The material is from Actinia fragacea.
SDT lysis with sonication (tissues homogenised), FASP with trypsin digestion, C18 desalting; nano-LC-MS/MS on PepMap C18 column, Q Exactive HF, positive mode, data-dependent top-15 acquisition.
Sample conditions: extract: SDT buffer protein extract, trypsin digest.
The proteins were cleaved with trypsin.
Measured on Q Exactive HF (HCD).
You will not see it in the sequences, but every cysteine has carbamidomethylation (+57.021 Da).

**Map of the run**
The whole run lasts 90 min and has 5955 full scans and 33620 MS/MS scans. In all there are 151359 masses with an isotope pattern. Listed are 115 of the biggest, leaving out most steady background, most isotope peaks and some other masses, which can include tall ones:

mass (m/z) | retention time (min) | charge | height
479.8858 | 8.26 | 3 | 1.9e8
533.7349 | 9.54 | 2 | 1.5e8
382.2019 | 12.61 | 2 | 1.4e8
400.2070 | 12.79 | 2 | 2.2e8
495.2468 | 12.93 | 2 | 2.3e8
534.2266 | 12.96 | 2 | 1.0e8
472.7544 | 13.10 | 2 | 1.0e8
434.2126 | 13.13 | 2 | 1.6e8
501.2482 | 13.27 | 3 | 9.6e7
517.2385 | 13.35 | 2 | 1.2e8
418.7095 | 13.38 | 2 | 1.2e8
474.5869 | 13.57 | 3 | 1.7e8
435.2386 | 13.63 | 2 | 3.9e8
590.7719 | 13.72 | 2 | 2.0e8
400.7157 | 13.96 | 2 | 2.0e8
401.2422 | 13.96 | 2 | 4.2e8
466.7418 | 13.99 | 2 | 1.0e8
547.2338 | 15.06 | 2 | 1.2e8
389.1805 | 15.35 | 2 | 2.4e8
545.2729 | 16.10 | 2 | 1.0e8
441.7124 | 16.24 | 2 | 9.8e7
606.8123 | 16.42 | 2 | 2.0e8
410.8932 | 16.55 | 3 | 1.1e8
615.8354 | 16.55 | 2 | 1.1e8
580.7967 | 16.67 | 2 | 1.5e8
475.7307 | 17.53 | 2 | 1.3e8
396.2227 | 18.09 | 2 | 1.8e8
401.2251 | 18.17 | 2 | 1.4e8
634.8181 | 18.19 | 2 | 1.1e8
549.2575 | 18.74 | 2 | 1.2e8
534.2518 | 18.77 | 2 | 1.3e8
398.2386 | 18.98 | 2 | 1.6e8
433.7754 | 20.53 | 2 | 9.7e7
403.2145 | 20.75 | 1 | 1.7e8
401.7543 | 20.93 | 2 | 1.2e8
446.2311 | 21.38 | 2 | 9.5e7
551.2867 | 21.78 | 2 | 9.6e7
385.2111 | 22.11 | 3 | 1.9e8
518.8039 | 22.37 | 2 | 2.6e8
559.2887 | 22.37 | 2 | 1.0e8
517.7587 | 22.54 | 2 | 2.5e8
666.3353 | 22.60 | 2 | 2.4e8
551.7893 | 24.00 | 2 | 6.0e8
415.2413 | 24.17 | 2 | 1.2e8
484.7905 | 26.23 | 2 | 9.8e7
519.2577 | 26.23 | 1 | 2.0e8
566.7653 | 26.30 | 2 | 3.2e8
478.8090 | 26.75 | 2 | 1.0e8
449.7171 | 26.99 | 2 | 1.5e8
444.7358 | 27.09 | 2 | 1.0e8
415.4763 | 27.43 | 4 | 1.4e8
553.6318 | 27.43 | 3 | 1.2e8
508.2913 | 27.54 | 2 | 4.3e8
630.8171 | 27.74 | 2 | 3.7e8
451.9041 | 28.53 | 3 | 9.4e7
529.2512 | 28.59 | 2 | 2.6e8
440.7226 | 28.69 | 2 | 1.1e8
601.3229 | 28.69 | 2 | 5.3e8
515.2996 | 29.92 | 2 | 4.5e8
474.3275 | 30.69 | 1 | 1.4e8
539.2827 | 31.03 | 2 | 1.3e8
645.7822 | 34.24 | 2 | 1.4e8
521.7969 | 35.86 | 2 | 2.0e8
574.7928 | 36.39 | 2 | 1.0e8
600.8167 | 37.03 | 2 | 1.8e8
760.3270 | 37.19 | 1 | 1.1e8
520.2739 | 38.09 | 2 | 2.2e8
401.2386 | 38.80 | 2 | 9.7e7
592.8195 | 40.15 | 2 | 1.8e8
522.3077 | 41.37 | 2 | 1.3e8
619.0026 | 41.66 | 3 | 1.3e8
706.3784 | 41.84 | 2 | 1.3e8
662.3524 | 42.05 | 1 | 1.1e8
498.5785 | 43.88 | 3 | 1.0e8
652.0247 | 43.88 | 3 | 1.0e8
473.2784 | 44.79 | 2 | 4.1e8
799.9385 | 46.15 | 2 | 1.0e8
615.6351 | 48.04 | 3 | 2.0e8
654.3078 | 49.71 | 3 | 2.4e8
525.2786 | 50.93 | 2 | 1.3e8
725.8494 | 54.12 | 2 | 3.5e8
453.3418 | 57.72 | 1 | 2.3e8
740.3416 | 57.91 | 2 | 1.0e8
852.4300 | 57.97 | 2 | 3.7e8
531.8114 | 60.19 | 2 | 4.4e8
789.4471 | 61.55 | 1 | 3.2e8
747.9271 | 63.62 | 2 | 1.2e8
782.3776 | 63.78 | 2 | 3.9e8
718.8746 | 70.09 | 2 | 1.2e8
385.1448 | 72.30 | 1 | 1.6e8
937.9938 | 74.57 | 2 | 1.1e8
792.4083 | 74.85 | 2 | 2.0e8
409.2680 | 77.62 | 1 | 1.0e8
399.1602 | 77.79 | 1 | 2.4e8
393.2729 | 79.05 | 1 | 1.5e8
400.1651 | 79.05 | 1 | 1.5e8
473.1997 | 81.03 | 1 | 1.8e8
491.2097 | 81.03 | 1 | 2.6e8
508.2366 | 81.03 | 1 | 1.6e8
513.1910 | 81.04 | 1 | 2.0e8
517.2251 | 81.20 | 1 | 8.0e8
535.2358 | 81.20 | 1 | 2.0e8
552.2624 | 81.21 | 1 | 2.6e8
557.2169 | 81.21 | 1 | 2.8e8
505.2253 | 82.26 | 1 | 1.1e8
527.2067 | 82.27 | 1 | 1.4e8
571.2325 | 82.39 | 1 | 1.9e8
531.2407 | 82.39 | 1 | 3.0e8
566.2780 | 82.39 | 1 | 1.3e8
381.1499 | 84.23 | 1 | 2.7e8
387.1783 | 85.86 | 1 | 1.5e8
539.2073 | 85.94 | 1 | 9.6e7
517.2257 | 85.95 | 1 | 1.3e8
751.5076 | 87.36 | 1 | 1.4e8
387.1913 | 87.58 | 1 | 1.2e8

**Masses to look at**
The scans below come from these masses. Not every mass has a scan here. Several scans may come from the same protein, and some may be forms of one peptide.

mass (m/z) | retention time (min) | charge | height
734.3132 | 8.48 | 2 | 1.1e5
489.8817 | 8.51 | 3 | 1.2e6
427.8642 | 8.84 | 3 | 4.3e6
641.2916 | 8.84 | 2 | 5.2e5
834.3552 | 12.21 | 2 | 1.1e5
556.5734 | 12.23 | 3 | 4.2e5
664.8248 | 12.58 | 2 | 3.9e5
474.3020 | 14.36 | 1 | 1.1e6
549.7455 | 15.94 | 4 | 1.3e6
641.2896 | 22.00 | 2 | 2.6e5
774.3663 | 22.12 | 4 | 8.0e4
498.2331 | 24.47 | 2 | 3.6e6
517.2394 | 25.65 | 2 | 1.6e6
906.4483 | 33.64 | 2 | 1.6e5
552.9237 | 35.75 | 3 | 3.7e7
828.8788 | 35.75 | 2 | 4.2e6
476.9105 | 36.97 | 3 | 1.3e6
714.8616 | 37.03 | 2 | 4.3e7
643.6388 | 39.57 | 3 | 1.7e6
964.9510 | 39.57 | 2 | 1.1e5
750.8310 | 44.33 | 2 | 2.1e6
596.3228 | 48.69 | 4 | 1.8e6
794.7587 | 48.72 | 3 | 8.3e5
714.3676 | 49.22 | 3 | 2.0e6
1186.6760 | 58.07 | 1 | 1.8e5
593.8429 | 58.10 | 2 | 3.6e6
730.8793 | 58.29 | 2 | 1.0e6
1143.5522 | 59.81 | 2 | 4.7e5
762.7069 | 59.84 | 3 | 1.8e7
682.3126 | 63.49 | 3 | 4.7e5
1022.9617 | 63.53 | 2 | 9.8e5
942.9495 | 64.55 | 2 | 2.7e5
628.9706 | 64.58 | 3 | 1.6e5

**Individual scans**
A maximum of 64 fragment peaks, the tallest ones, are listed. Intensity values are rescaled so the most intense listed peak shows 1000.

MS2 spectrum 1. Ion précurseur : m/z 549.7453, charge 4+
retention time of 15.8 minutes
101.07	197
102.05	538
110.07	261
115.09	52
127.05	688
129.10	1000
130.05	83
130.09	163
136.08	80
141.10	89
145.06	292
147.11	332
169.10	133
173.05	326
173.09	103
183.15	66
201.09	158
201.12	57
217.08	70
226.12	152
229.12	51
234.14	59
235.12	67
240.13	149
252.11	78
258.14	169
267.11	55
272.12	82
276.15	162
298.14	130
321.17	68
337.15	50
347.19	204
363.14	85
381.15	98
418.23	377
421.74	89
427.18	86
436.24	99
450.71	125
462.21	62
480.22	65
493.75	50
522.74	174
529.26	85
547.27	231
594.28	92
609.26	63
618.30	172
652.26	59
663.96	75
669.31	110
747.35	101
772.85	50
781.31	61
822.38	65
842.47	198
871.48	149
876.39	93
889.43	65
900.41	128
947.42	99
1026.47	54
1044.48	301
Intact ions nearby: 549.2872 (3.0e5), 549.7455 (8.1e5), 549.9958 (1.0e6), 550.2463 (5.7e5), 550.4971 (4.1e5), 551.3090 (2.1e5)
Assignments: 102.05 is imm E; 110.07 is imm H; 129.10 is y1-H2O; 130.09 is y1-NH3; 141.10 is internal-PA-CO; 145.06 is a2; 147.11 is y1; 169.10 is internal-PA; 173.05 is b2; 173.09 is internal-AE-CO; 201.09 is internal-AE; 201.12 is internal-VE-CO; 229.12 is internal-VE; 252.11 is internal-NH; 258.14 is y2-H2O; 272.12 is internal-AEA; 276.15 is y2; 298.14 is internal-PAE; 347.19 is y3; 363.14 is internal-ENH-H2O; 381.15 is internal-ENH; 418.23 is y4; 427.18 is internal-PAEE; 480.22 is internal-ENHV; 522.74 is y10++; 529.26 is y5-H2O; 547.27 is y5; 594.28 is y16+++; 618.30 is y6; 652.26 is b6; 747.35 is y7; 772.85 is y14++; 781.31 is b7; 822.38 is y15++; 876.39 is y8; 947.42 is y9; 1026.47 is y10-H2O; 1044.48 is y10
Top candidate: GDENHVEENKPAEEAEAAEK, 99%

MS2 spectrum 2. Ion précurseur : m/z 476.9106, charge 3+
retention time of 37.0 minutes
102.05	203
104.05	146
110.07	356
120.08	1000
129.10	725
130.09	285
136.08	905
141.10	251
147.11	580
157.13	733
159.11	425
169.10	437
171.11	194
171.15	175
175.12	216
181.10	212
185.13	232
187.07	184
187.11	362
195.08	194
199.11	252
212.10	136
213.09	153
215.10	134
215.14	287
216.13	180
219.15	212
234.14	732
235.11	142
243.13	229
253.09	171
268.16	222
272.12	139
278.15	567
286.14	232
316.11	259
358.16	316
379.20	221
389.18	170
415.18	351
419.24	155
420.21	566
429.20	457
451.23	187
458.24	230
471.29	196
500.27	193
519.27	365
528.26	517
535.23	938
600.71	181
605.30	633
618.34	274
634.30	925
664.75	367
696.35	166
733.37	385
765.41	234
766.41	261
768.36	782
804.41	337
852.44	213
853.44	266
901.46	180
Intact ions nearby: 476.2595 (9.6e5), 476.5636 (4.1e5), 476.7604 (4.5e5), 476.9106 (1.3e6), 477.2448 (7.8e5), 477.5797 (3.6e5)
Assignments: 102.05 is imm E; 129.10 is y1-H2O; 130.09 is y1-NH3; 147.11 is y1; 215.14 is a2; 216.13 is y2-H2O; 234.14 is y2; 243.13 is b2; 268.16 is internal-AVP; 272.12 is internal-VDG; 286.14 is internal-DAV; 316.11 is internal-EDA; 358.16 is b3; 415.18 is internal-EDAV; 420.21 is y4; 429.20 is b4; 451.23 is y9++; 500.27 is a5; 528.26 is b5; 535.23 is y5; 634.30 is y6; 696.35 is b7; 733.37 is y7; 804.41 is y8; 901.46 is y9
Top candidate: IEDAVPAVVDGESK, 99%

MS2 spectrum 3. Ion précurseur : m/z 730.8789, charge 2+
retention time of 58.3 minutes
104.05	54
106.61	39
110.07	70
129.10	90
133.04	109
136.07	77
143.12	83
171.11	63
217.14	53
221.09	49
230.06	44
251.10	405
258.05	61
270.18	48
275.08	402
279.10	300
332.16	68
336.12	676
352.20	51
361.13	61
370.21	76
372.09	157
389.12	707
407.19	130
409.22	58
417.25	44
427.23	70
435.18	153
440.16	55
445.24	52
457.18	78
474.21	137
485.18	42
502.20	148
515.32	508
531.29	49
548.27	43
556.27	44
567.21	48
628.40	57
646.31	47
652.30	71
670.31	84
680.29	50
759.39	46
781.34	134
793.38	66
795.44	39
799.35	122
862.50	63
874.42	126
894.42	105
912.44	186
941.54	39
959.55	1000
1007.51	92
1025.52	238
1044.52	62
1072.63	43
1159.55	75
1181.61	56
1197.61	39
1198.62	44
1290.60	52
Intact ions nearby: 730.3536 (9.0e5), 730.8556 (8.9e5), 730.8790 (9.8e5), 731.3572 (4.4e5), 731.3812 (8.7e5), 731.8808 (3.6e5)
Assignments: 129.10 is y1-H2O; 133.04 is a1; 258.05 is b2-NH3; 275.08 is b2; 332.16 is internal-PSF; 361.13 is a3; 372.09 is b3-NH3; 389.12 is b3; 445.24 is internal-IPSF; 474.21 is a4; 485.18 is b4-NH3; 502.20 is b4; 515.32 is y5; 628.40 is y6; 862.50 is y8; 941.54 is y9-H2O; 959.55 is y9; 1072.63 is y10
Top candidate: CNNIPSFLPASLK, 99%

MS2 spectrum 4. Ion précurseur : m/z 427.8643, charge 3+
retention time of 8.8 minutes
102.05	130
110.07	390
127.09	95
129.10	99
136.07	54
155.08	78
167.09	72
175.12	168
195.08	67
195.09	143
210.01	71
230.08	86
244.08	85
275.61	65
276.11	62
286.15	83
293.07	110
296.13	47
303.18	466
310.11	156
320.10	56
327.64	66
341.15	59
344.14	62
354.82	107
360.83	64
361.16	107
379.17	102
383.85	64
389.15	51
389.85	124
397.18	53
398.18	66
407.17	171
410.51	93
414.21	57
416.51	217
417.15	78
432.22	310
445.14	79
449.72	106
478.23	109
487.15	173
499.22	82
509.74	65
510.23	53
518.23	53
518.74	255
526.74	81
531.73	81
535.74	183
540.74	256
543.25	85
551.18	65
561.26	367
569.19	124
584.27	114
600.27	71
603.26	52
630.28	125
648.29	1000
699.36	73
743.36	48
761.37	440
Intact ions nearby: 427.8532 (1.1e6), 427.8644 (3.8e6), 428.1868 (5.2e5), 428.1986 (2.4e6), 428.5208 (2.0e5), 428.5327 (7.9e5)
Assignments: 102.05 is imm E; 110.07 is imm H; 167.09 is internal-GH-CO; 175.12 is y1; 195.08 is b2-NH3; 195.09 is internal-GH; 286.15 is y2-NH3; 303.18 is y2; 310.11 is internal-DGH; 389.85 is y10+++; 407.17 is internal-PDGH; 414.21 is y3-H2O; 432.22 is y3; 449.72 is y7++; 478.23 is y8++; 526.74 is y9-H2O++; 535.74 is y9++; 543.25 is y4-H2O; 561.26 is y4; 584.27 is y10++; 630.28 is y5-H2O; 648.29 is y5; 743.36 is y6-H2O; 761.37 is y6
Top candidate: NPDGHLSEEQR, 99%

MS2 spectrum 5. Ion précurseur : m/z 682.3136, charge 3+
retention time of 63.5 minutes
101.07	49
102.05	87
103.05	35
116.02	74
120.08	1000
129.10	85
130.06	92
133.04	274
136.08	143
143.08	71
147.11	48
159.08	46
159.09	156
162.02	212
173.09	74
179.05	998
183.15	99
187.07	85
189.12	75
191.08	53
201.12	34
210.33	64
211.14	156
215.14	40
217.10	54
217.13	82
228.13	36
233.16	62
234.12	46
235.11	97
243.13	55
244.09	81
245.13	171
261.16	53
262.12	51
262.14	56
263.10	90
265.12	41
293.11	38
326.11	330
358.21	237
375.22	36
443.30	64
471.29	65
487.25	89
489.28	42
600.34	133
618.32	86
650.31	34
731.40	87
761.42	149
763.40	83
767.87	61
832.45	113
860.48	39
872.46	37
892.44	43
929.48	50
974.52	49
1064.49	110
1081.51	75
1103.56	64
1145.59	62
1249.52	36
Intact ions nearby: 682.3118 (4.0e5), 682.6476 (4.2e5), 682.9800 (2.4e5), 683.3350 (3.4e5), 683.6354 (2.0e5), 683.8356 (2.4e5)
Assignments: 101.07 is imm Q; 102.05 is imm E; 120.08 is imm F; 133.04 is imm C(cam); 136.08 is imm Y; 159.08 is internal-EG-CO; 179.05 is y1; 183.15 is a2; 187.07 is internal-EG; 211.14 is b2; 215.14 is internal-IE-CO; 217.13 is internal-PF-CO; 228.13 is internal-VQ; 233.16 is internal-FI-CO; 234.12 is internal-NF-CO; 243.13 is internal-IE; 244.09 is internal-QD; 245.13 is internal-PF; 261.16 is internal-FI; 262.12 is internal-NF; 265.12 is internal-EY-CO; 293.11 is internal-EY; 326.11 is y2; 358.21 is b3; 443.30 is a4; 471.29 is b4; 487.25 is internal-PFIE; 600.34 is b5; 650.31 is internal-PFIEY; 763.40 is b6; 767.87 is b13++; 892.44 is b7; 1064.49 is b9
Top candidate: LPFIEYEGDKVQDANFC, 99%

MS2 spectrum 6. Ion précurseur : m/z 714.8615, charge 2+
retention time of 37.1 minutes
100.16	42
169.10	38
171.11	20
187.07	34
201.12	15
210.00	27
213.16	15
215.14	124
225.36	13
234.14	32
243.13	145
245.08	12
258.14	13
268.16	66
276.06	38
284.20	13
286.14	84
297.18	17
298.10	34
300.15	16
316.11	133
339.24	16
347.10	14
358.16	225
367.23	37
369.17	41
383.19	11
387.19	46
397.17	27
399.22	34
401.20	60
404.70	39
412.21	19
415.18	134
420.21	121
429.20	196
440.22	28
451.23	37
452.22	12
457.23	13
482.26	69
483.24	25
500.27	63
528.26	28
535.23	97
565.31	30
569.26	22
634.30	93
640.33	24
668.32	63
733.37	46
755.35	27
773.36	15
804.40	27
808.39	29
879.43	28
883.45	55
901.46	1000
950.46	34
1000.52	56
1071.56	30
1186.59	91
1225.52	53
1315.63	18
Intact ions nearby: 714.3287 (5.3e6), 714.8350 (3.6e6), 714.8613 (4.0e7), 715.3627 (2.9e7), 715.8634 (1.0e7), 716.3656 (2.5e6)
The same neutral mass as scan 2, in a different charge state and at about the same time. Recurring here: scan 2's y2, y4, y5, y6, y7, y8, y9 and y9++.
Assignments: 169.10 is internal-PA; 171.11 is internal-AV; 187.07 is internal-DA; 215.14 is a2; 234.14 is y2; 243.13 is b2; 245.08 is internal-ED; 268.16 is internal-AVP; 286.14 is internal-DAV; 298.10 is internal-EDA-H2O; 316.11 is internal-EDA; 358.16 is b3; 367.23 is internal-VPAV; 383.19 is internal-DAVP; 401.20 is a4; 415.18 is internal-EDAV; 420.21 is y4; 429.20 is b4; 451.23 is y9++; 482.26 is internal-PAVVD; 500.27 is a5; 528.26 is b5; 535.23 is y5; 634.30 is y6; 733.37 is y7; 804.40 is y8; 883.45 is y9-H2O; 901.46 is y9; 1000.52 is y10; 1071.56 is y11; 1186.59 is y12; 1315.63 is y13
Top candidate: IEDAVPAVVDGESK, 99%

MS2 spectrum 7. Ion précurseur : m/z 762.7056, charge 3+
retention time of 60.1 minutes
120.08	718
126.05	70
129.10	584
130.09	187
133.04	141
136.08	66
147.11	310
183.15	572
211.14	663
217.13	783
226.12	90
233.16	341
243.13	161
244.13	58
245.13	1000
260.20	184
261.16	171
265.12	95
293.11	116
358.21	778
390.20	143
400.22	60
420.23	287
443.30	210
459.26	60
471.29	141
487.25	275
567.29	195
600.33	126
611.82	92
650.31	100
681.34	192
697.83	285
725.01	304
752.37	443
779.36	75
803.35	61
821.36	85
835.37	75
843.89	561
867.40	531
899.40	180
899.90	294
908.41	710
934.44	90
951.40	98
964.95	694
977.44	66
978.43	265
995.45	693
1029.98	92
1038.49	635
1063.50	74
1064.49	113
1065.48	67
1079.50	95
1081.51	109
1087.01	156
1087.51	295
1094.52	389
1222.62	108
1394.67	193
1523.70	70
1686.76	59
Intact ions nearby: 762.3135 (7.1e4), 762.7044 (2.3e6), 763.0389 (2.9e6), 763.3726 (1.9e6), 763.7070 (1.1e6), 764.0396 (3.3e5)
Compared with scan 5, the neutral mass is about 241.18 Da heavier. The peaks in common include scan 5's b2, b3, b4, b5 and b9. Shifted by that mass: that scan's y1 to 420.23 (y3 here), y2 to 567.29 (y4 here).
Assignments: 120.08 is imm F; 129.10 is y1-H2O; 130.09 is y1-NH3; 133.04 is imm C(cam); 136.08 is imm Y; 147.11 is y1; 183.15 is a2; 211.14 is b2; 217.13 is internal-PF-CO; 233.16 is internal-FI-CO; 243.13 is internal-IE; 244.13 is internal-DK; 245.13 is internal-PF; 260.20 is y2; 261.16 is internal-FI; 265.12 is internal-EY-CO; 293.11 is internal-EY; 358.21 is b3; 390.20 is internal-FIE; 400.22 is internal-GDKV; 420.23 is y3; 443.30 is a4; 471.29 is b4; 487.25 is internal-PFIE; 567.29 is y4; 600.33 is b5; 611.82 is y10++; 650.31 is internal-PFIEY; 681.34 is y5; 697.83 is y12++; 725.01 is y18+++; 752.37 is y6; 779.36 is internal-PFIEYE; 835.37 is y14-NH3++; 843.89 is y14++; 867.40 is y7; 899.40 is y15-H2O++; 899.90 is y15-NH3++; 908.41 is y15++; 964.95 is y16++; 977.44 is y8-H2O; 978.43 is y8-NH3; 995.45 is y8; 1038.49 is y17++; 1064.49 is b9; 1087.01 is y18++; 1087.51 is y18++ 13C; 1094.52 is y9; 1222.62 is y10; 1394.67 is y12; 1523.70 is y13; 1686.76 is y14
Top candidate: LPFIEYEGDKVQDANFCIK, 99%

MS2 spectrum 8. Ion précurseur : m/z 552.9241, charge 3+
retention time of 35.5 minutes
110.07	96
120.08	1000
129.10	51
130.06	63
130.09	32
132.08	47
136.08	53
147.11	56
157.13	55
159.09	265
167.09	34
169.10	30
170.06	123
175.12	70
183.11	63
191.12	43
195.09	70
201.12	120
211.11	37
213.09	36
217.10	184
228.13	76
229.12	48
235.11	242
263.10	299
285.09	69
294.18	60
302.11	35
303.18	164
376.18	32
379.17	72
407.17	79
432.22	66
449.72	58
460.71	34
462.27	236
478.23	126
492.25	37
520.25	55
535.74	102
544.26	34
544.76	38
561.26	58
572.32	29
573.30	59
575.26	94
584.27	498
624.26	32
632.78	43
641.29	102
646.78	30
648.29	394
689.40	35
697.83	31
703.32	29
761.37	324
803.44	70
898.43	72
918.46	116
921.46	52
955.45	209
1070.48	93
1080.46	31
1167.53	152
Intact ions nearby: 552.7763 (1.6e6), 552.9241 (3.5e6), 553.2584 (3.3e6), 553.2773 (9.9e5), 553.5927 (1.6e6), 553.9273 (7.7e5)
Relative to scan 4, this peptide measures about 375.18 Da heavier. The peaks in common include that scan's y3, y4, y5, y6, y7++, y8++, y9++ and y10++.
Assignments: 110.07 is imm H; 120.08 is imm F; 167.09 is internal-GH-CO; 175.12 is y1; 183.11 is internal-LS-H2O; 195.09 is internal-GH; 201.12 is internal-LS; 213.09 is internal-PD; 228.13 is internal-LN; 229.12 is internal-DL; 235.11 is a2; 263.10 is b2; 303.18 is y2; 376.18 is b3; 407.17 is internal-PDGH; 432.22 is y3; 449.72 is y7++; 478.23 is y8++; 520.25 is internal-PDGHL; 535.74 is y9++; 561.26 is y4; 575.26 is y10-H2O++; 584.27 is y10++; 632.78 is y11-NH3++; 641.29 is y11++; 648.29 is y5; 697.83 is y12++; 761.37 is y6; 898.43 is y7; 955.45 is y8; 1070.48 is y9; 1167.53 is y10
Top candidate: FDLNPDGHLSEEQR, 99%

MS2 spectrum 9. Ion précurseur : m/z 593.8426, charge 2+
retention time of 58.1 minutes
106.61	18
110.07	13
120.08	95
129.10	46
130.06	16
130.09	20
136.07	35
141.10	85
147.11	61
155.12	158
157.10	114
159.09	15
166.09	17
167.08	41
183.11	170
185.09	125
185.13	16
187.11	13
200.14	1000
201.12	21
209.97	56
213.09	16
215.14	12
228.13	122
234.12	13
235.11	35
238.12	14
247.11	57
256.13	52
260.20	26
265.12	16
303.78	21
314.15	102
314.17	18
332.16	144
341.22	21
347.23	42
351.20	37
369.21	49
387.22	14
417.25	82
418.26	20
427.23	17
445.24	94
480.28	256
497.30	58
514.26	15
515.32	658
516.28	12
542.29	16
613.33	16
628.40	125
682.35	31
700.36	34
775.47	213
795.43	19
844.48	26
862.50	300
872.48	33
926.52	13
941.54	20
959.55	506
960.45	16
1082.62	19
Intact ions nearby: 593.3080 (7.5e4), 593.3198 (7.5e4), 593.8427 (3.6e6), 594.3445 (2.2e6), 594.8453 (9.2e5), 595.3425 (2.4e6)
Against scan 3, this peptide measures about 274.07 Da lighter. Recurring here: that scan's y5, y6, y8 and y9. Moved by the same mass: scan 3's b4 to 228.13 (b2 here).
Assignments: 120.08 is imm F; 129.10 is y1-H2O; 130.09 is y1-NH3; 147.11 is y1; 157.10 is internal-PS-CO; 167.08 is internal-PS-H2O; 183.11 is internal-SL-H2O; 185.09 is internal-PS; 200.14 is a2; 201.12 is internal-SL; 228.13 is b2; 235.11 is internal-SF; 238.12 is internal-PAS-H2O; 256.13 is internal-PAS; 260.20 is y2; 314.15 is internal-PSF-H2O; 332.16 is internal-PSF; 347.23 is y3; 369.21 is internal-LPAS; 418.26 is y4; 445.24 is internal-IPSF; 480.28 is y9++; 497.30 is y5-H2O; 515.32 is y5; 542.29 is internal-PSFLP; 613.33 is internal-PSFLPA; 628.40 is y6; 775.47 is y7; 844.48 is y8-H2O; 862.50 is y8; 941.54 is y9-H2O; 959.55 is y9
Top candidate: NIPSFLPASLK, 99%

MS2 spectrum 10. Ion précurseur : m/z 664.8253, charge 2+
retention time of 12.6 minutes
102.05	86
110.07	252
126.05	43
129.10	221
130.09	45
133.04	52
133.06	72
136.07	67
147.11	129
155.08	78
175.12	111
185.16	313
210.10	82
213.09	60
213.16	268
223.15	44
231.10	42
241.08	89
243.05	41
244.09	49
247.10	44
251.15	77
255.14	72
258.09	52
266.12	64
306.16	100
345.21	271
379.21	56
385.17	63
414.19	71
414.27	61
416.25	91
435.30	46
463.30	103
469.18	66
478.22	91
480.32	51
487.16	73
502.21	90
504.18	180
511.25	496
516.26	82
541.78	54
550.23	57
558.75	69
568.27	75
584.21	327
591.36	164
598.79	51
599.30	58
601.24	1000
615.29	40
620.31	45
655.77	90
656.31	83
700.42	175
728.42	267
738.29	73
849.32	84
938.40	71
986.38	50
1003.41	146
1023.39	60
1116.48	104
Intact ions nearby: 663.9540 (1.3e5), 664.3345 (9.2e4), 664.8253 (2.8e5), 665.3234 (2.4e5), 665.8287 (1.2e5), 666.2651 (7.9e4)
Assignments: 110.07 is imm H; 133.04 is imm C(cam); 133.06 is y1; 185.16 is a2; 213.16 is b2; 223.15 is internal-LH-CO; 247.10 is y2; 251.15 is internal-LH; 258.09 is internal-PC; 266.12 is internal-HQ; 379.21 is internal-LHQ; 435.30 is a4; 463.30 is b4; 469.18 is internal-PPCN; 487.16 is y4-NH3; 502.21 is y8++; 504.18 is y4; 516.26 is internal-LHQH; 541.78 is b9++; 550.23 is y9-NH3++; 558.75 is y9++; 584.21 is y5-NH3; 591.36 is b5; 598.79 is b10++; 599.30 is b10++ 13C; 601.24 is y5; 615.29 is y10++; 656.31 is parent-NH3++; 700.42 is a6; 728.42 is b6; 738.29 is y6; 849.32 is y7-NH3; 986.38 is y8-NH3; 1003.41 is y8; 1116.48 is y9
Top candidate: VILHQHPPCNN, 99%

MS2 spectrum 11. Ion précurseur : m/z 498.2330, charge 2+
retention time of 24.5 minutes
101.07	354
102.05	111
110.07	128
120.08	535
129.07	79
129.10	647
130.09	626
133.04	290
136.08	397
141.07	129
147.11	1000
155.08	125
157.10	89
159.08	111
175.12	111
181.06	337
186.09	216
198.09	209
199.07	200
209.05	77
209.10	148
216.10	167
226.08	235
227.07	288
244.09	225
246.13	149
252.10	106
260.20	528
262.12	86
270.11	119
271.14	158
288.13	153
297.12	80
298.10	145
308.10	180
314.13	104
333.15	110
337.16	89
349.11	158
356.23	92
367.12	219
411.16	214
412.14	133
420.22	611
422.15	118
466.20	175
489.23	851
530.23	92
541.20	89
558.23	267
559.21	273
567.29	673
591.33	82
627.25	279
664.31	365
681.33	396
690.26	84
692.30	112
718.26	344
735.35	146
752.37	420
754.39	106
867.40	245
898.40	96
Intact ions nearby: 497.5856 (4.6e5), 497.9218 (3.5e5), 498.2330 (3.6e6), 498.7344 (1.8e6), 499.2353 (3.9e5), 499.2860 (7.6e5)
Relative to scan 7, the neutral mass is about 1290.64 Da lighter. The peaks in common include that scan's y1, y2, y3, y4, y5, y6 and y7.
Assignments: 101.07 is a1; 120.08 is imm F; 129.10 is y1-H2O; 130.09 is y1-NH3; 133.04 is imm C(cam); 147.11 is y1; 186.09 is internal-AN; 216.10 is a2; 226.08 is b2-H2O; 227.07 is b2-NH3; 244.09 is b2; 260.20 is y2; 262.12 is internal-NF; 297.12 is b3-H2O; 298.10 is b3-NH3; 308.10 is internal-FC; 333.15 is internal-ANF; 411.16 is b4-H2O; 412.14 is b4-NH3; 420.22 is y3; 422.15 is internal-NFC; 489.23 is parent-H2O++; 558.23 is b5-H2O; 559.21 is b5-NH3; 567.29 is y4; 664.31 is y5-NH3; 681.33 is y5; 718.26 is b6-H2O; 735.35 is y6-NH3; 752.37 is y6; 867.40 is y7
Top candidate: QDANFCIK, 99%

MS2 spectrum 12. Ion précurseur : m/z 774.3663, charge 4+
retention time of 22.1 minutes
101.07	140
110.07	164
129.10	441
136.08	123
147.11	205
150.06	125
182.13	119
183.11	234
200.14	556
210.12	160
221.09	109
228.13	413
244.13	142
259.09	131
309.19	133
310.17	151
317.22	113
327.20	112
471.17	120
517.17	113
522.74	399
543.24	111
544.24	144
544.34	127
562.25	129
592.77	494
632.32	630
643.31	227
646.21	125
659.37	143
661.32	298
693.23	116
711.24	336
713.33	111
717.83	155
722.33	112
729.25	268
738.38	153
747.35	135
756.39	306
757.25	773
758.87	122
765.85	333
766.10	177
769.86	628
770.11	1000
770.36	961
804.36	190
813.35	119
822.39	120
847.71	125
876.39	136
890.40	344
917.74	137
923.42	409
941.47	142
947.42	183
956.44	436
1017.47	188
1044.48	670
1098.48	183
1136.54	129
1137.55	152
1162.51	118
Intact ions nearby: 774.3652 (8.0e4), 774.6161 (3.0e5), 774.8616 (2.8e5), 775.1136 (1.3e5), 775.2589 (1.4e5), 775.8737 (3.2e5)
Against scan 1, this peptide measures about 898.48 Da heavier. Recurring here: that scan's y1, y7, y8, y9, y10, y10++ and y15++.
Assignments: 101.07 is a1; 110.07 is imm H; 129.10 is y1-H2O; 147.11 is y1; 200.14 is a2; 210.12 is b2-H2O; 228.13 is b2; 259.09 is internal-EE; 309.19 is b3-H2O; 310.17 is b3-NH3; 327.20 is b3; 522.74 is y10++; 717.83 is b13-NH3++; 747.35 is y7; 769.86 is parent-H2O++++; 770.11 is parent-NH3++++; 770.36 is parent-NH3++++ 13C; 804.36 is y22+++; 822.39 is y15++; 876.39 is y8; 890.40 is y24+++; 923.42 is y25+++; 947.42 is y9; 956.44 is y26+++; 1017.47 is b18-NH3++; 1044.48 is y10; 1098.48 is y20++
Top candidate: QVVVEESKGDENHVEENKPAEEAEAAEK, 90%

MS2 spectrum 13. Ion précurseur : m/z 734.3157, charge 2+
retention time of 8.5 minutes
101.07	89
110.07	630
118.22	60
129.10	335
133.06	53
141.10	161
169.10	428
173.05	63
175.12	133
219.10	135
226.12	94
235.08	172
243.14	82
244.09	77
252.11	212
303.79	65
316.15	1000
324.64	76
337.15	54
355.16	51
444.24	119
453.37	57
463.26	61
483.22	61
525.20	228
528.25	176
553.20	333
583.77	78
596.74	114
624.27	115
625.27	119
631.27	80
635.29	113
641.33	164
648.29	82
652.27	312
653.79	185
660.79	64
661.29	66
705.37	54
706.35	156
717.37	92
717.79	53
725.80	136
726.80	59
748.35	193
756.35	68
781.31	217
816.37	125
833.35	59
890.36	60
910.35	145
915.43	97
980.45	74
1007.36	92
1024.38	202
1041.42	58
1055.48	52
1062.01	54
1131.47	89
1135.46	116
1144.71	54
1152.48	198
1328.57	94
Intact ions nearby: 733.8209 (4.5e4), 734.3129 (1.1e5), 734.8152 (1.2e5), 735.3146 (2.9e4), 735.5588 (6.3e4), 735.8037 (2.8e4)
Relative to scan 1, the neutral mass is about 728.34 Da lighter. Shared peaks include scan 1's b2, b6 and b7. Moved by the same mass: scan 1's y10 to 316.15 (y3 here).
Assignments: 110.07 is imm H; 141.10 is internal-PA-CO; 169.10 is internal-PA; 173.05 is b2; 219.10 is y2; 243.14 is internal-NK; 244.09 is internal-EN; 252.11 is internal-NH; 316.15 is y3; 444.24 is y4; 525.20 is a5; 553.20 is b5; 583.77 is y10++; 624.27 is a6; 625.27 is b11++; 648.29 is y11++; 652.27 is b6; 660.79 is b12++; 661.29 is b12++ 13C; 725.80 is parent-NH3++; 781.31 is b7; 816.37 is y7; 910.35 is b8; 915.43 is y8; 1007.36 is b9-NH3; 1024.38 is b9; 1135.46 is b10-NH3; 1152.48 is b10
Top candidate: GDENHVEENKPAE, 99%

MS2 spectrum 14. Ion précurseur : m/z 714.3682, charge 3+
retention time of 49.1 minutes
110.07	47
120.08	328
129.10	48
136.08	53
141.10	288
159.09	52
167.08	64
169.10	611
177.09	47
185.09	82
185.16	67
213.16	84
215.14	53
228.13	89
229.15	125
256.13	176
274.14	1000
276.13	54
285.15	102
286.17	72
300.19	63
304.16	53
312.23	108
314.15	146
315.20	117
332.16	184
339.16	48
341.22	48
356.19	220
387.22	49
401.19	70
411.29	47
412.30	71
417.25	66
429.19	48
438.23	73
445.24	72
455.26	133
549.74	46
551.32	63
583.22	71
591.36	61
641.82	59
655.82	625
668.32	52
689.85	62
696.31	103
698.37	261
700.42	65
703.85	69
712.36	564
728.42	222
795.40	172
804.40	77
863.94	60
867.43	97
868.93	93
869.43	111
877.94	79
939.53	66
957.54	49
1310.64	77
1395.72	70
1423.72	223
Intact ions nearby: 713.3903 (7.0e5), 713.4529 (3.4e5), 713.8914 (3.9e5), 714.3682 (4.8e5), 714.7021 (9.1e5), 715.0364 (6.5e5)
Compared with scan 10, the neutral mass is about 812.45 Da heavier. Shared peaks include that scan's b2, b5 and b6.
Assignments: 110.07 is imm H; 120.08 is imm F; 141.10 is internal-PA-CO; 167.08 is internal-PS-H2O; 169.10 is internal-PA; 177.09 is y2; 185.09 is internal-PS; 185.16 is a2; 213.16 is b2; 228.13 is internal-NI; 256.13 is y3-H2O; 274.14 is y3; 314.15 is internal-PSF-H2O; 332.16 is internal-PSF; 387.22 is y4; 445.24 is internal-IPSF; 583.22 is internal-PPCNN; 591.36 is b5; 655.82 is b11++; 696.31 is internal-PPCNNI; 700.42 is a6; 703.85 is b12-NH3++; 712.36 is b12++; 728.42 is b6; 795.40 is b14-H2O++; 804.40 is b14++; 868.93 is b15-H2O++; 869.43 is b15-NH3++; 877.94 is b15++; 1310.64 is b11; 1395.72 is a12; 1423.72 is b12
Top candidate: VILHQHPPCNNIPSFLPAS, 99%

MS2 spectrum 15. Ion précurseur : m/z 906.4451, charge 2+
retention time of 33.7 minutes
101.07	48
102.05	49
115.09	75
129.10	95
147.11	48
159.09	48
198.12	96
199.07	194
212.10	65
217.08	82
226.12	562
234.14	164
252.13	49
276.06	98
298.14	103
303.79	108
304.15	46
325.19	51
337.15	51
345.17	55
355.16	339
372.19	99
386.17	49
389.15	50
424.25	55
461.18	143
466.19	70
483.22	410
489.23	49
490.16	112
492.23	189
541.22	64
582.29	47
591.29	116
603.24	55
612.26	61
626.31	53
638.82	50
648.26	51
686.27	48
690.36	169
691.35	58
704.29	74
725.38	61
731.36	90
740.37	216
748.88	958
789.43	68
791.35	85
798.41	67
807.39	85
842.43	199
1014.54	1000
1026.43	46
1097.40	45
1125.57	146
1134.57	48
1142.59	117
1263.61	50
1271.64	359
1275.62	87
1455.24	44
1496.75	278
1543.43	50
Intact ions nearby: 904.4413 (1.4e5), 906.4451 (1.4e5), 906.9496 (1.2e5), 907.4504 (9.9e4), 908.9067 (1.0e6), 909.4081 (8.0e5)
Assignments: 101.07 is imm Q; 102.05 is a1; 129.10 is y1-H2O; 147.11 is y1; 198.12 is internal-PQ-CO; 199.07 is b2-H2O; 217.08 is b2; 226.12 is internal-PQ; 234.14 is y2; 298.14 is b3-H2O; 325.19 is internal-VPQ; 337.15 is internal-PQE-H2O; 345.17 is y3-H2O; 355.16 is internal-PQE; 386.17 is internal-QEQ; 424.25 is internal-PQVV; 483.22 is internal-PQEQ; 492.23 is y4; 591.29 is y5; 690.36 is y6; 691.35 is y12-H2O++; 740.37 is y13-NH3++; 748.88 is y13++; 789.43 is y7; 798.41 is y14++; 1014.54 is y9; 1125.57 is y10-NH3; 1142.59 is y10; 1271.64 is y11; 1496.75 is y13
Top candidate: ESVPQEQPQVVVEESK, 90%

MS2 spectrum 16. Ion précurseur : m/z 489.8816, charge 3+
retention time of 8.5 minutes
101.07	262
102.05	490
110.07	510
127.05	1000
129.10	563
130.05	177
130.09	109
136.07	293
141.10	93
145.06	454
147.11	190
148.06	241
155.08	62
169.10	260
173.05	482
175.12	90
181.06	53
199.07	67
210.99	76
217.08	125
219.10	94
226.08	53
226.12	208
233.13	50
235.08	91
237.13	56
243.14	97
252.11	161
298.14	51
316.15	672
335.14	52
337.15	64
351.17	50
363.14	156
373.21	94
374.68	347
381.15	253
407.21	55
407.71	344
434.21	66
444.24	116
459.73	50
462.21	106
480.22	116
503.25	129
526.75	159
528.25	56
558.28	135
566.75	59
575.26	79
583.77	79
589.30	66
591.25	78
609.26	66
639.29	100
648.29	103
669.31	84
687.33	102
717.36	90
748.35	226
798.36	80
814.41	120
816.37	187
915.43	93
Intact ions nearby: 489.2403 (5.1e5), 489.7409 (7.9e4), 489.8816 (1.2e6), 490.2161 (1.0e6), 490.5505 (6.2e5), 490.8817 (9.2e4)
Same neutral mass as scan 13, in a different charge state and at about the same time. Recurring here: scan 13's b2, y2, y3, y4, y7, y8, y10++ and y11++.
Assignments: 102.05 is imm E; 110.07 is imm H; 130.05 is y1-H2O; 145.06 is a2; 148.06 is y1; 173.05 is b2; 219.10 is y2; 298.14 is y3-H2O; 316.15 is y3; 351.17 is internal-NHV; 363.14 is internal-ENH-H2O; 381.15 is internal-ENH; 444.24 is y4; 480.22 is internal-ENHV; 526.75 is y9++; 558.28 is y5; 575.26 is y10-NH3++; 583.77 is y10++; 639.29 is y11-H2O++; 648.29 is y11++; 669.31 is y6-H2O; 687.33 is y6; 798.36 is y7-H2O; 816.37 is y7; 915.43 is y8
Top candidate: GDENHVEENKPAE, 99%

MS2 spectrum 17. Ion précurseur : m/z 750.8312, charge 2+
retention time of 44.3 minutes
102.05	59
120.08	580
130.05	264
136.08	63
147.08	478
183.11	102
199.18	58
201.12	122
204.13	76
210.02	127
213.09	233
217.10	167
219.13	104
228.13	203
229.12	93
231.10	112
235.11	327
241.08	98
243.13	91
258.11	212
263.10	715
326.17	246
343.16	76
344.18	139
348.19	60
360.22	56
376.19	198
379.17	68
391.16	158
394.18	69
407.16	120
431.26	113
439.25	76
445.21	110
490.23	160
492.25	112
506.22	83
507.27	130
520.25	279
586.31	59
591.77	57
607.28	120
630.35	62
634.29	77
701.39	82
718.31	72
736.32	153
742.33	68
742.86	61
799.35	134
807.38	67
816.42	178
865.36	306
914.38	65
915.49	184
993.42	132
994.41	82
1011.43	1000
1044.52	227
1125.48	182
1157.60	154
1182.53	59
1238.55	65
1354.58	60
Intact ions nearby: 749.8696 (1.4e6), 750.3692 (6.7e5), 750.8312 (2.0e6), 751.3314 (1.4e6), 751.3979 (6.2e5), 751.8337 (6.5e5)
Relative to scan 8, the neutral mass is about 156.10 Da lighter. Shared peaks include scan 8's b2 and b3. Shifted by that mass: scan 8's y2 to 147.08 (y1 here), y7 to 742.33 (y6 here), y8 to 799.35 (y7 here), y9 to 914.38 (y8 here), y10 to 1011.43 (y9 here).
Assignments: 102.05 is imm E; 120.08 is imm F; 130.05 is y1-NH3; 147.08 is y1; 183.11 is internal-LS-H2O; 201.12 is internal-LS; 213.09 is internal-PD; 228.13 is internal-LN; 229.12 is internal-DL; 235.11 is a2; 258.11 is y2-H2O; 263.10 is b2; 343.16 is internal-DLN; 348.19 is a3; 376.19 is b3; 407.16 is internal-PDGH; 490.23 is b4; 506.22 is y9++; 520.25 is internal-PDGHL; 607.28 is internal-PDGHLS; 742.33 is y6; 799.35 is y7; 914.38 is y8; 993.42 is y9-H2O; 994.41 is y9-NH3; 1011.43 is y9; 1125.48 is y10; 1238.55 is y11; 1354.58 is b12
Top candidate: FDLNPDGHLSEEQ, 99%

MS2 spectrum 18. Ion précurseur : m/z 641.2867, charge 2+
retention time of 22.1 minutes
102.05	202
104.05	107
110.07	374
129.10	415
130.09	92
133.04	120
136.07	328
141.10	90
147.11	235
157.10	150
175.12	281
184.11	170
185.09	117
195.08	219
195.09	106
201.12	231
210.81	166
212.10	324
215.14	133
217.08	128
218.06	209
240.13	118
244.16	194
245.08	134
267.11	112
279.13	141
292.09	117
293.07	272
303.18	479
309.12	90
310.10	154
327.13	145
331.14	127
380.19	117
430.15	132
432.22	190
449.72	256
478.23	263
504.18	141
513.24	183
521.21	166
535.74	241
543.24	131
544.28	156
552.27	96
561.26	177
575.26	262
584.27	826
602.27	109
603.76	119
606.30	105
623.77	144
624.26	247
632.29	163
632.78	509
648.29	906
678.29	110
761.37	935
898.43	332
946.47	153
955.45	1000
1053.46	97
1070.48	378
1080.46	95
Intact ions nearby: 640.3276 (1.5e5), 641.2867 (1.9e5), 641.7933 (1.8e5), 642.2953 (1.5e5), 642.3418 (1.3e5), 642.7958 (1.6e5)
The same neutral mass as scan 4, in a different charge state, but 13 min later. Shared peaks include that scan's y3, y4, y5, y6, y7++, y8++, y9++ and y10++.
Assignments: 102.05 is imm E; 110.07 is imm H; 175.12 is y1; 184.11 is a2; 195.08 is b2-NH3; 195.09 is internal-GH; 201.12 is internal-LS; 212.10 is b2; 217.08 is internal-SE; 303.18 is y2; 309.12 is b3-H2O; 310.10 is b3-NH3; 327.13 is b3; 432.22 is y3; 449.72 is y7++; 478.23 is y8++; 504.18 is b5-NH3; 521.21 is b5; 535.74 is y9++; 561.26 is y4; 575.26 is y10-H2O++; 584.27 is y10++; 632.29 is parent-H2O++; 632.78 is parent-NH3++; 648.29 is y5; 761.37 is y6; 898.43 is y7; 955.45 is y8; 1053.46 is y9-NH3; 1070.48 is y9
Top candidate: NPDGHLSEEQR, 90%

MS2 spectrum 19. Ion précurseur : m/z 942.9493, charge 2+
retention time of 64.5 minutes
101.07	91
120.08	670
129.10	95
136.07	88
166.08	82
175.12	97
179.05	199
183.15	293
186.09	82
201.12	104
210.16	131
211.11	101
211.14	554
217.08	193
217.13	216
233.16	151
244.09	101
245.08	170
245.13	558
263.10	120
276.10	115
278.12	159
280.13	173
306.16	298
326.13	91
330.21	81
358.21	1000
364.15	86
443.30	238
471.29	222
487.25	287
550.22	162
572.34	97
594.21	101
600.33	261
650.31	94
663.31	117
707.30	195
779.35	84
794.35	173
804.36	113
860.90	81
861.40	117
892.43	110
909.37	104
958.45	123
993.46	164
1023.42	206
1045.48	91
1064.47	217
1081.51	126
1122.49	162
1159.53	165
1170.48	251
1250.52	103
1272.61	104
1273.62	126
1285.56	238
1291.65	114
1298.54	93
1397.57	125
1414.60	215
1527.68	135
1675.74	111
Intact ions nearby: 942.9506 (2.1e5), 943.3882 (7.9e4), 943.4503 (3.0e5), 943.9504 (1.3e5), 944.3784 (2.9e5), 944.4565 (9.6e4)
Compared with scan 5, this peptide measures about 160.03 Da lighter. Recurring here: that scan's b2, b3, b4, b5 and b7. Moved by the same mass: scan 5's y2 to 166.08 (y1 here).
Assignments: 101.07 is imm Q; 120.08 is imm F; 136.07 is imm Y; 166.08 is y1; 183.15 is a2; 186.09 is internal-AN; 211.14 is b2; 217.13 is internal-PF-CO; 244.09 is internal-QD; 245.13 is internal-PF; 263.10 is y2-NH3; 280.13 is y2; 330.21 is a3; 358.21 is b3; 443.30 is a4; 471.29 is b4; 487.25 is internal-PFIE; 572.34 is a5; 600.33 is b5; 650.31 is internal-PFIEY; 779.35 is internal-PFIEYE; 892.43 is b7; 993.46 is y9; 1122.49 is y10; 1285.56 is y11; 1291.65 is b11; 1397.57 is y12-NH3; 1414.60 is y12; 1527.68 is y13
Top candidate: LPFIEYEGDKVQDANF, 99%

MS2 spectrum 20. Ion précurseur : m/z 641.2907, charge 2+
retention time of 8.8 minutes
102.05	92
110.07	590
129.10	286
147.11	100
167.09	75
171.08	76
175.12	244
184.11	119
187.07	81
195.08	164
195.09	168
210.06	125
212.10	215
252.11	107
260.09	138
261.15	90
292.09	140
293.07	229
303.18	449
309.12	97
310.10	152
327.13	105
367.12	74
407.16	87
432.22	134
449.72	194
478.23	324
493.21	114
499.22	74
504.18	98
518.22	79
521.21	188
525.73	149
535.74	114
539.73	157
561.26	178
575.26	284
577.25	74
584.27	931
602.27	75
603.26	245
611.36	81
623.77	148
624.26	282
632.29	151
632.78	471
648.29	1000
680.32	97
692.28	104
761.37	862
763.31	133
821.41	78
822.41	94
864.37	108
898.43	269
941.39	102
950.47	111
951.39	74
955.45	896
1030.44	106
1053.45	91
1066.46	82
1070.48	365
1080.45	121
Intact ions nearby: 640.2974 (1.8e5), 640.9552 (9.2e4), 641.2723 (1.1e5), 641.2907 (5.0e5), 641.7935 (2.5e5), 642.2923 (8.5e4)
Same neutral mass as scan 4, at another charge and at about the same time. Shared peaks include scan 4's y3, y4, y5, y6, y7++, y8++, y9++ and y10++.
Assignments: 102.05 is imm E; 110.07 is imm H; 167.09 is internal-GH-CO; 175.12 is y1; 184.11 is a2; 195.08 is b2-NH3; 195.09 is internal-GH; 212.10 is b2; 303.18 is y2; 309.12 is b3-H2O; 310.10 is b3-NH3; 327.13 is b3; 367.12 is b4-NH3; 407.16 is internal-PDGH; 432.22 is y3; 449.72 is y7++; 478.23 is y8++; 493.21 is a5; 504.18 is b5-NH3; 521.21 is b5; 535.74 is y9++; 561.26 is y4; 575.26 is y10-H2O++; 584.27 is y10++; 632.29 is parent-H2O++; 632.78 is parent-NH3++; 648.29 is y5; 761.37 is y6; 898.43 is y7; 955.45 is y8; 1053.45 is y9-NH3; 1070.48 is y9
Top candidate: NPDGHLSEEQR, 99%

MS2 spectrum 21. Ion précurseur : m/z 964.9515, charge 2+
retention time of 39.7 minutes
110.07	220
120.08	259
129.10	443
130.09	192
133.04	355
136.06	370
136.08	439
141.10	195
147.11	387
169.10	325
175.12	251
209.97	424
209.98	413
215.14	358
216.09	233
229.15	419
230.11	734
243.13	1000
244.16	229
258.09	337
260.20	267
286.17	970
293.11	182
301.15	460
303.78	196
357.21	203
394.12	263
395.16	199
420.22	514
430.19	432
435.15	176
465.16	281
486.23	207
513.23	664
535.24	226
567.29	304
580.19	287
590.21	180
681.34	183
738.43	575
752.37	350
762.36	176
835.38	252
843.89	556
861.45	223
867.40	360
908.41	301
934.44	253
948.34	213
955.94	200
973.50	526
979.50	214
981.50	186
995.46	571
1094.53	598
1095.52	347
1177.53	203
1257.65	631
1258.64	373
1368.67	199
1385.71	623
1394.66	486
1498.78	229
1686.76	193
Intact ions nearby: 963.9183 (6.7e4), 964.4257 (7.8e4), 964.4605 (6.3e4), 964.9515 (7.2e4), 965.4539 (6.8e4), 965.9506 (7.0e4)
Compared with scan 7, the neutral mass is about 357.21 Da lighter. Shared peaks include scan 7's y6, y7, y8, y9, y12, y14, y14++ and y15++. Moved by the same mass: scan 7's b5 to 243.13 (b2 here).
Assignments: 120.08 is imm F; 129.10 is y1-H2O; 130.09 is y1-NH3; 133.04 is imm C(cam); 136.08 is imm Y; 147.11 is y1; 215.14 is a2; 243.13 is b2; 260.20 is y2; 301.15 is internal-GDK; 420.22 is y3; 430.19 is internal-EGDK; 465.16 is internal-YEGD; 535.24 is b4; 567.29 is y4; 681.34 is y5; 752.37 is y6; 762.36 is y13++; 835.38 is b7; 843.89 is y14++; 867.40 is y7; 908.41 is y15++; 934.44 is b8; 955.94 is parent-H2O++; 995.46 is y8; 1094.53 is y9; 1177.53 is b10; 1394.66 is y12; 1686.76 is y14
Top candidate: IEYEGDKVQDANFCIK, 99%

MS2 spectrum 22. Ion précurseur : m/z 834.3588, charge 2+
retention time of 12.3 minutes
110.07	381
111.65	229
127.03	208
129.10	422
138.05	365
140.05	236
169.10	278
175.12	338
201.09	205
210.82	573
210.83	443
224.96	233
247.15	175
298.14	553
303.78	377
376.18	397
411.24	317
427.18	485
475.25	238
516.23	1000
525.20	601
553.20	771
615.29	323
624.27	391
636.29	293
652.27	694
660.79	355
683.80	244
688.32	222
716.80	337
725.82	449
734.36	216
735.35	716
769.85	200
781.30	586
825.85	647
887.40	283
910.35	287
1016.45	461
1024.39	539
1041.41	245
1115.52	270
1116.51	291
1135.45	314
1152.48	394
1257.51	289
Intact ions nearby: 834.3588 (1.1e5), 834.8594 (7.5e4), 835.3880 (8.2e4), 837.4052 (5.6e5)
Relative to scan 16, this peptide measures about 200.08 Da heavier. Moved by the same mass, divided by the ion's charge: scan 16's y3 to 516.23 (y5 here), y6 to 887.40 (y8 here), y7 to 1016.45 (y9 here), y8 to 1115.52 (y10 here), y10++ to 683.80 (y12++ here).
Assignments: 110.07 is imm H; 169.10 is internal-PA; 201.09 is y2-H2O; 298.14 is internal-PAE; 427.18 is internal-PAEE; 516.23 is y5; 525.20 is a5; 553.20 is b5; 624.27 is a6; 652.27 is b6; 660.79 is b12++; 683.80 is y12++; 716.80 is b13-NH3++; 781.30 is b7; 887.40 is y8; 910.35 is b8; 1016.45 is y9; 1024.39 is b9; 1115.52 is y10; 1135.45 is b10-NH3; 1152.48 is b10
Top candidate: GDENHVEENKPAEEA, 99%

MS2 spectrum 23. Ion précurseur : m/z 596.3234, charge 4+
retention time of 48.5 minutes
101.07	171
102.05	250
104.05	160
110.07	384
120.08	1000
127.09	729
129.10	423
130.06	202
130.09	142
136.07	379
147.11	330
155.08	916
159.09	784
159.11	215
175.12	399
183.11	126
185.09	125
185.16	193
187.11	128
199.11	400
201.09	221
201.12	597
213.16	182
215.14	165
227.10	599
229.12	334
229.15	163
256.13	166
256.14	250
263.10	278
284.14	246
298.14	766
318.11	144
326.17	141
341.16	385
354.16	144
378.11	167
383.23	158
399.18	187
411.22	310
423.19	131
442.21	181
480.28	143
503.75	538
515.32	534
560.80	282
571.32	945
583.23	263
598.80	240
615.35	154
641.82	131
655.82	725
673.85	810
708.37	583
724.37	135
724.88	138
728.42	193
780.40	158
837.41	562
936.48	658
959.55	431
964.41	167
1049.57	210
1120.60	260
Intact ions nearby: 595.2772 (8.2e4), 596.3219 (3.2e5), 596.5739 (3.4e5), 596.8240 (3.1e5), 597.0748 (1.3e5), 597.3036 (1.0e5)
Against scan 14, the neutral mass is about 241.18 Da heavier. Shared peaks include that scan's b2, b6 and b11++. Moved by the same mass: scan 14's y3 to 515.32 (y5 here).
Assignments: 101.07 is imm Q; 110.07 is imm H; 120.08 is imm F; 129.10 is y1-H2O; 130.09 is y1-NH3; 147.11 is y1; 185.16 is a2; 201.12 is y4-NH3++; 213.16 is b2; 256.13 is internal-PAS; 480.28 is y9++; 515.32 is y5; 583.23 is internal-PPCNN; 598.80 is b10++; 655.82 is b11++; 728.42 is b6; 959.55 is y9
Top candidate: VILHQHPPCNNIPSFLPASLK, 90%

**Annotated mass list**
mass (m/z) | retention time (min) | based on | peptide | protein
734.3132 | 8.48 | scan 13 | GDENHVEENKPAE | Failed axon connections homolog (A0A6P8HM51)
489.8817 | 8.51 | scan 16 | GDENHVEENKPAE | Failed axon connections homolog (A0A6P8HM51)
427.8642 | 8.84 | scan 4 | NPDGHLSEEQR | Failed axon connections homolog (A0A6P8HM51)
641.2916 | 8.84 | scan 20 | NPDGHLSEEQR | Failed axon connections homolog (A0A6P8HM51)
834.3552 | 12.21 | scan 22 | GDENHVEENKPAEEA | Failed axon connections homolog (A0A6P8HM51)
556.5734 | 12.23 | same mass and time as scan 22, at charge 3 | GDENHVEENKPAEEA | Failed axon connections homolog (A0A6P8HM51)
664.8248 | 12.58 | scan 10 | VILHQHPPCNN | Failed axon connections homolog (A0A6P8HM51)
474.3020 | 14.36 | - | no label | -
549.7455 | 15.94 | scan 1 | GDENHVEENKPAEEAEAAEK | Failed axon connections homolog (A0A6P8HM51)
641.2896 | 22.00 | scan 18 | NPDGHLSEEQR | Failed axon connections homolog (A0A6P8HM51)
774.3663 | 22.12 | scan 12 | QVVVEESKGDENHVEENKPAEEAEAAEK | Failed axon connections homolog (A0A6P8HM51)
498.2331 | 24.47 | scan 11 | QDANFCIK | Failed axon connections homolog (A0A6P8HM51)
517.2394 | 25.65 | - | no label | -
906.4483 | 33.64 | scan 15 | ESVPQEQPQVVVEESK | Failed axon connections homolog (A0A6P8HM51)
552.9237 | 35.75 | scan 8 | FDLNPDGHLSEEQR | Failed axon connections homolog (A0A6P8HM51)
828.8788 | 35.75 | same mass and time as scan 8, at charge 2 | FDLNPDGHLSEEQR | Failed axon connections homolog (A0A6P8HM51)
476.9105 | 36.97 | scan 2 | IEDAVPAVVDGESK | Failed axon connections homolog (A0A6P8HM51)
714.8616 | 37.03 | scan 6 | IEDAVPAVVDGESK | Failed axon connections homolog (A0A6P8HM51)
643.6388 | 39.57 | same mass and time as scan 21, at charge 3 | IEYEGDKVQDANFCIK | Failed axon connections homolog (A0A6P8HM51)
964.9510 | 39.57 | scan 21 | IEYEGDKVQDANFCIK | Failed axon connections homolog (A0A6P8HM51)
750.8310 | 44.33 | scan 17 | FDLNPDGHLSEEQ | Failed axon connections homolog (A0A6P8HM51)
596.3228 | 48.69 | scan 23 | VILHQHPPCNNIPSFLPASLK | Failed axon connections homolog (A0A6P8HM51)
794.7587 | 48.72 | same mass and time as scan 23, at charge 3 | VILHQHPPCNNIPSFLPASLK | Failed axon connections homolog (A0A6P8HM51)
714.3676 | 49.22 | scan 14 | VILHQHPPCNNIPSFLPAS | Failed axon connections homolog (A0A6P8HM51)
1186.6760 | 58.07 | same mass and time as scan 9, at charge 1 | NIPSFLPASLK | Failed axon connections homolog (A0A6P8HM51)
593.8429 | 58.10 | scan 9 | NIPSFLPASLK | Failed axon connections homolog (A0A6P8HM51)
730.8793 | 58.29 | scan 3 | CNNIPSFLPASLK | Failed axon connections homolog (A0A6P8HM51)
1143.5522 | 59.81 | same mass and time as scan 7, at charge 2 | LPFIEYEGDKVQDANFCIK | Failed axon connections homolog (A0A6P8HM51)
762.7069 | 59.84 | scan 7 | LPFIEYEGDKVQDANFCIK | Failed axon connections homolog (A0A6P8HM51)
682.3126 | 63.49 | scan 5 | LPFIEYEGDKVQDANFC | Failed axon connections homolog (A0A6P8HM51)
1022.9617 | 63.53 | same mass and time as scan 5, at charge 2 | LPFIEYEGDKVQDANFC | Failed axon connections homolog (A0A6P8HM51)
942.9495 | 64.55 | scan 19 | LPFIEYEGDKVQDANF | Failed axon connections homolog (A0A6P8HM51)
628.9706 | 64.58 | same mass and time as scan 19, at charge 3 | LPFIEYEGDKVQDANF | Failed axon connections homolog (A0A6P8HM51)

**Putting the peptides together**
- Scans 1, 2, 3, 4, 5, 6, 7, 8, 9, 10, 11, 12, 13, 14, 15, 16, 17, 18, 19, 20, 21, 22 and 23: 19 peptides of Failed axon connections homolog (LOC116292858, A0A6P8HM51, Actinia tenebrosa). These scans cover residues 6-55, 66-86, 113-131 and 137-150 of its 402 residues.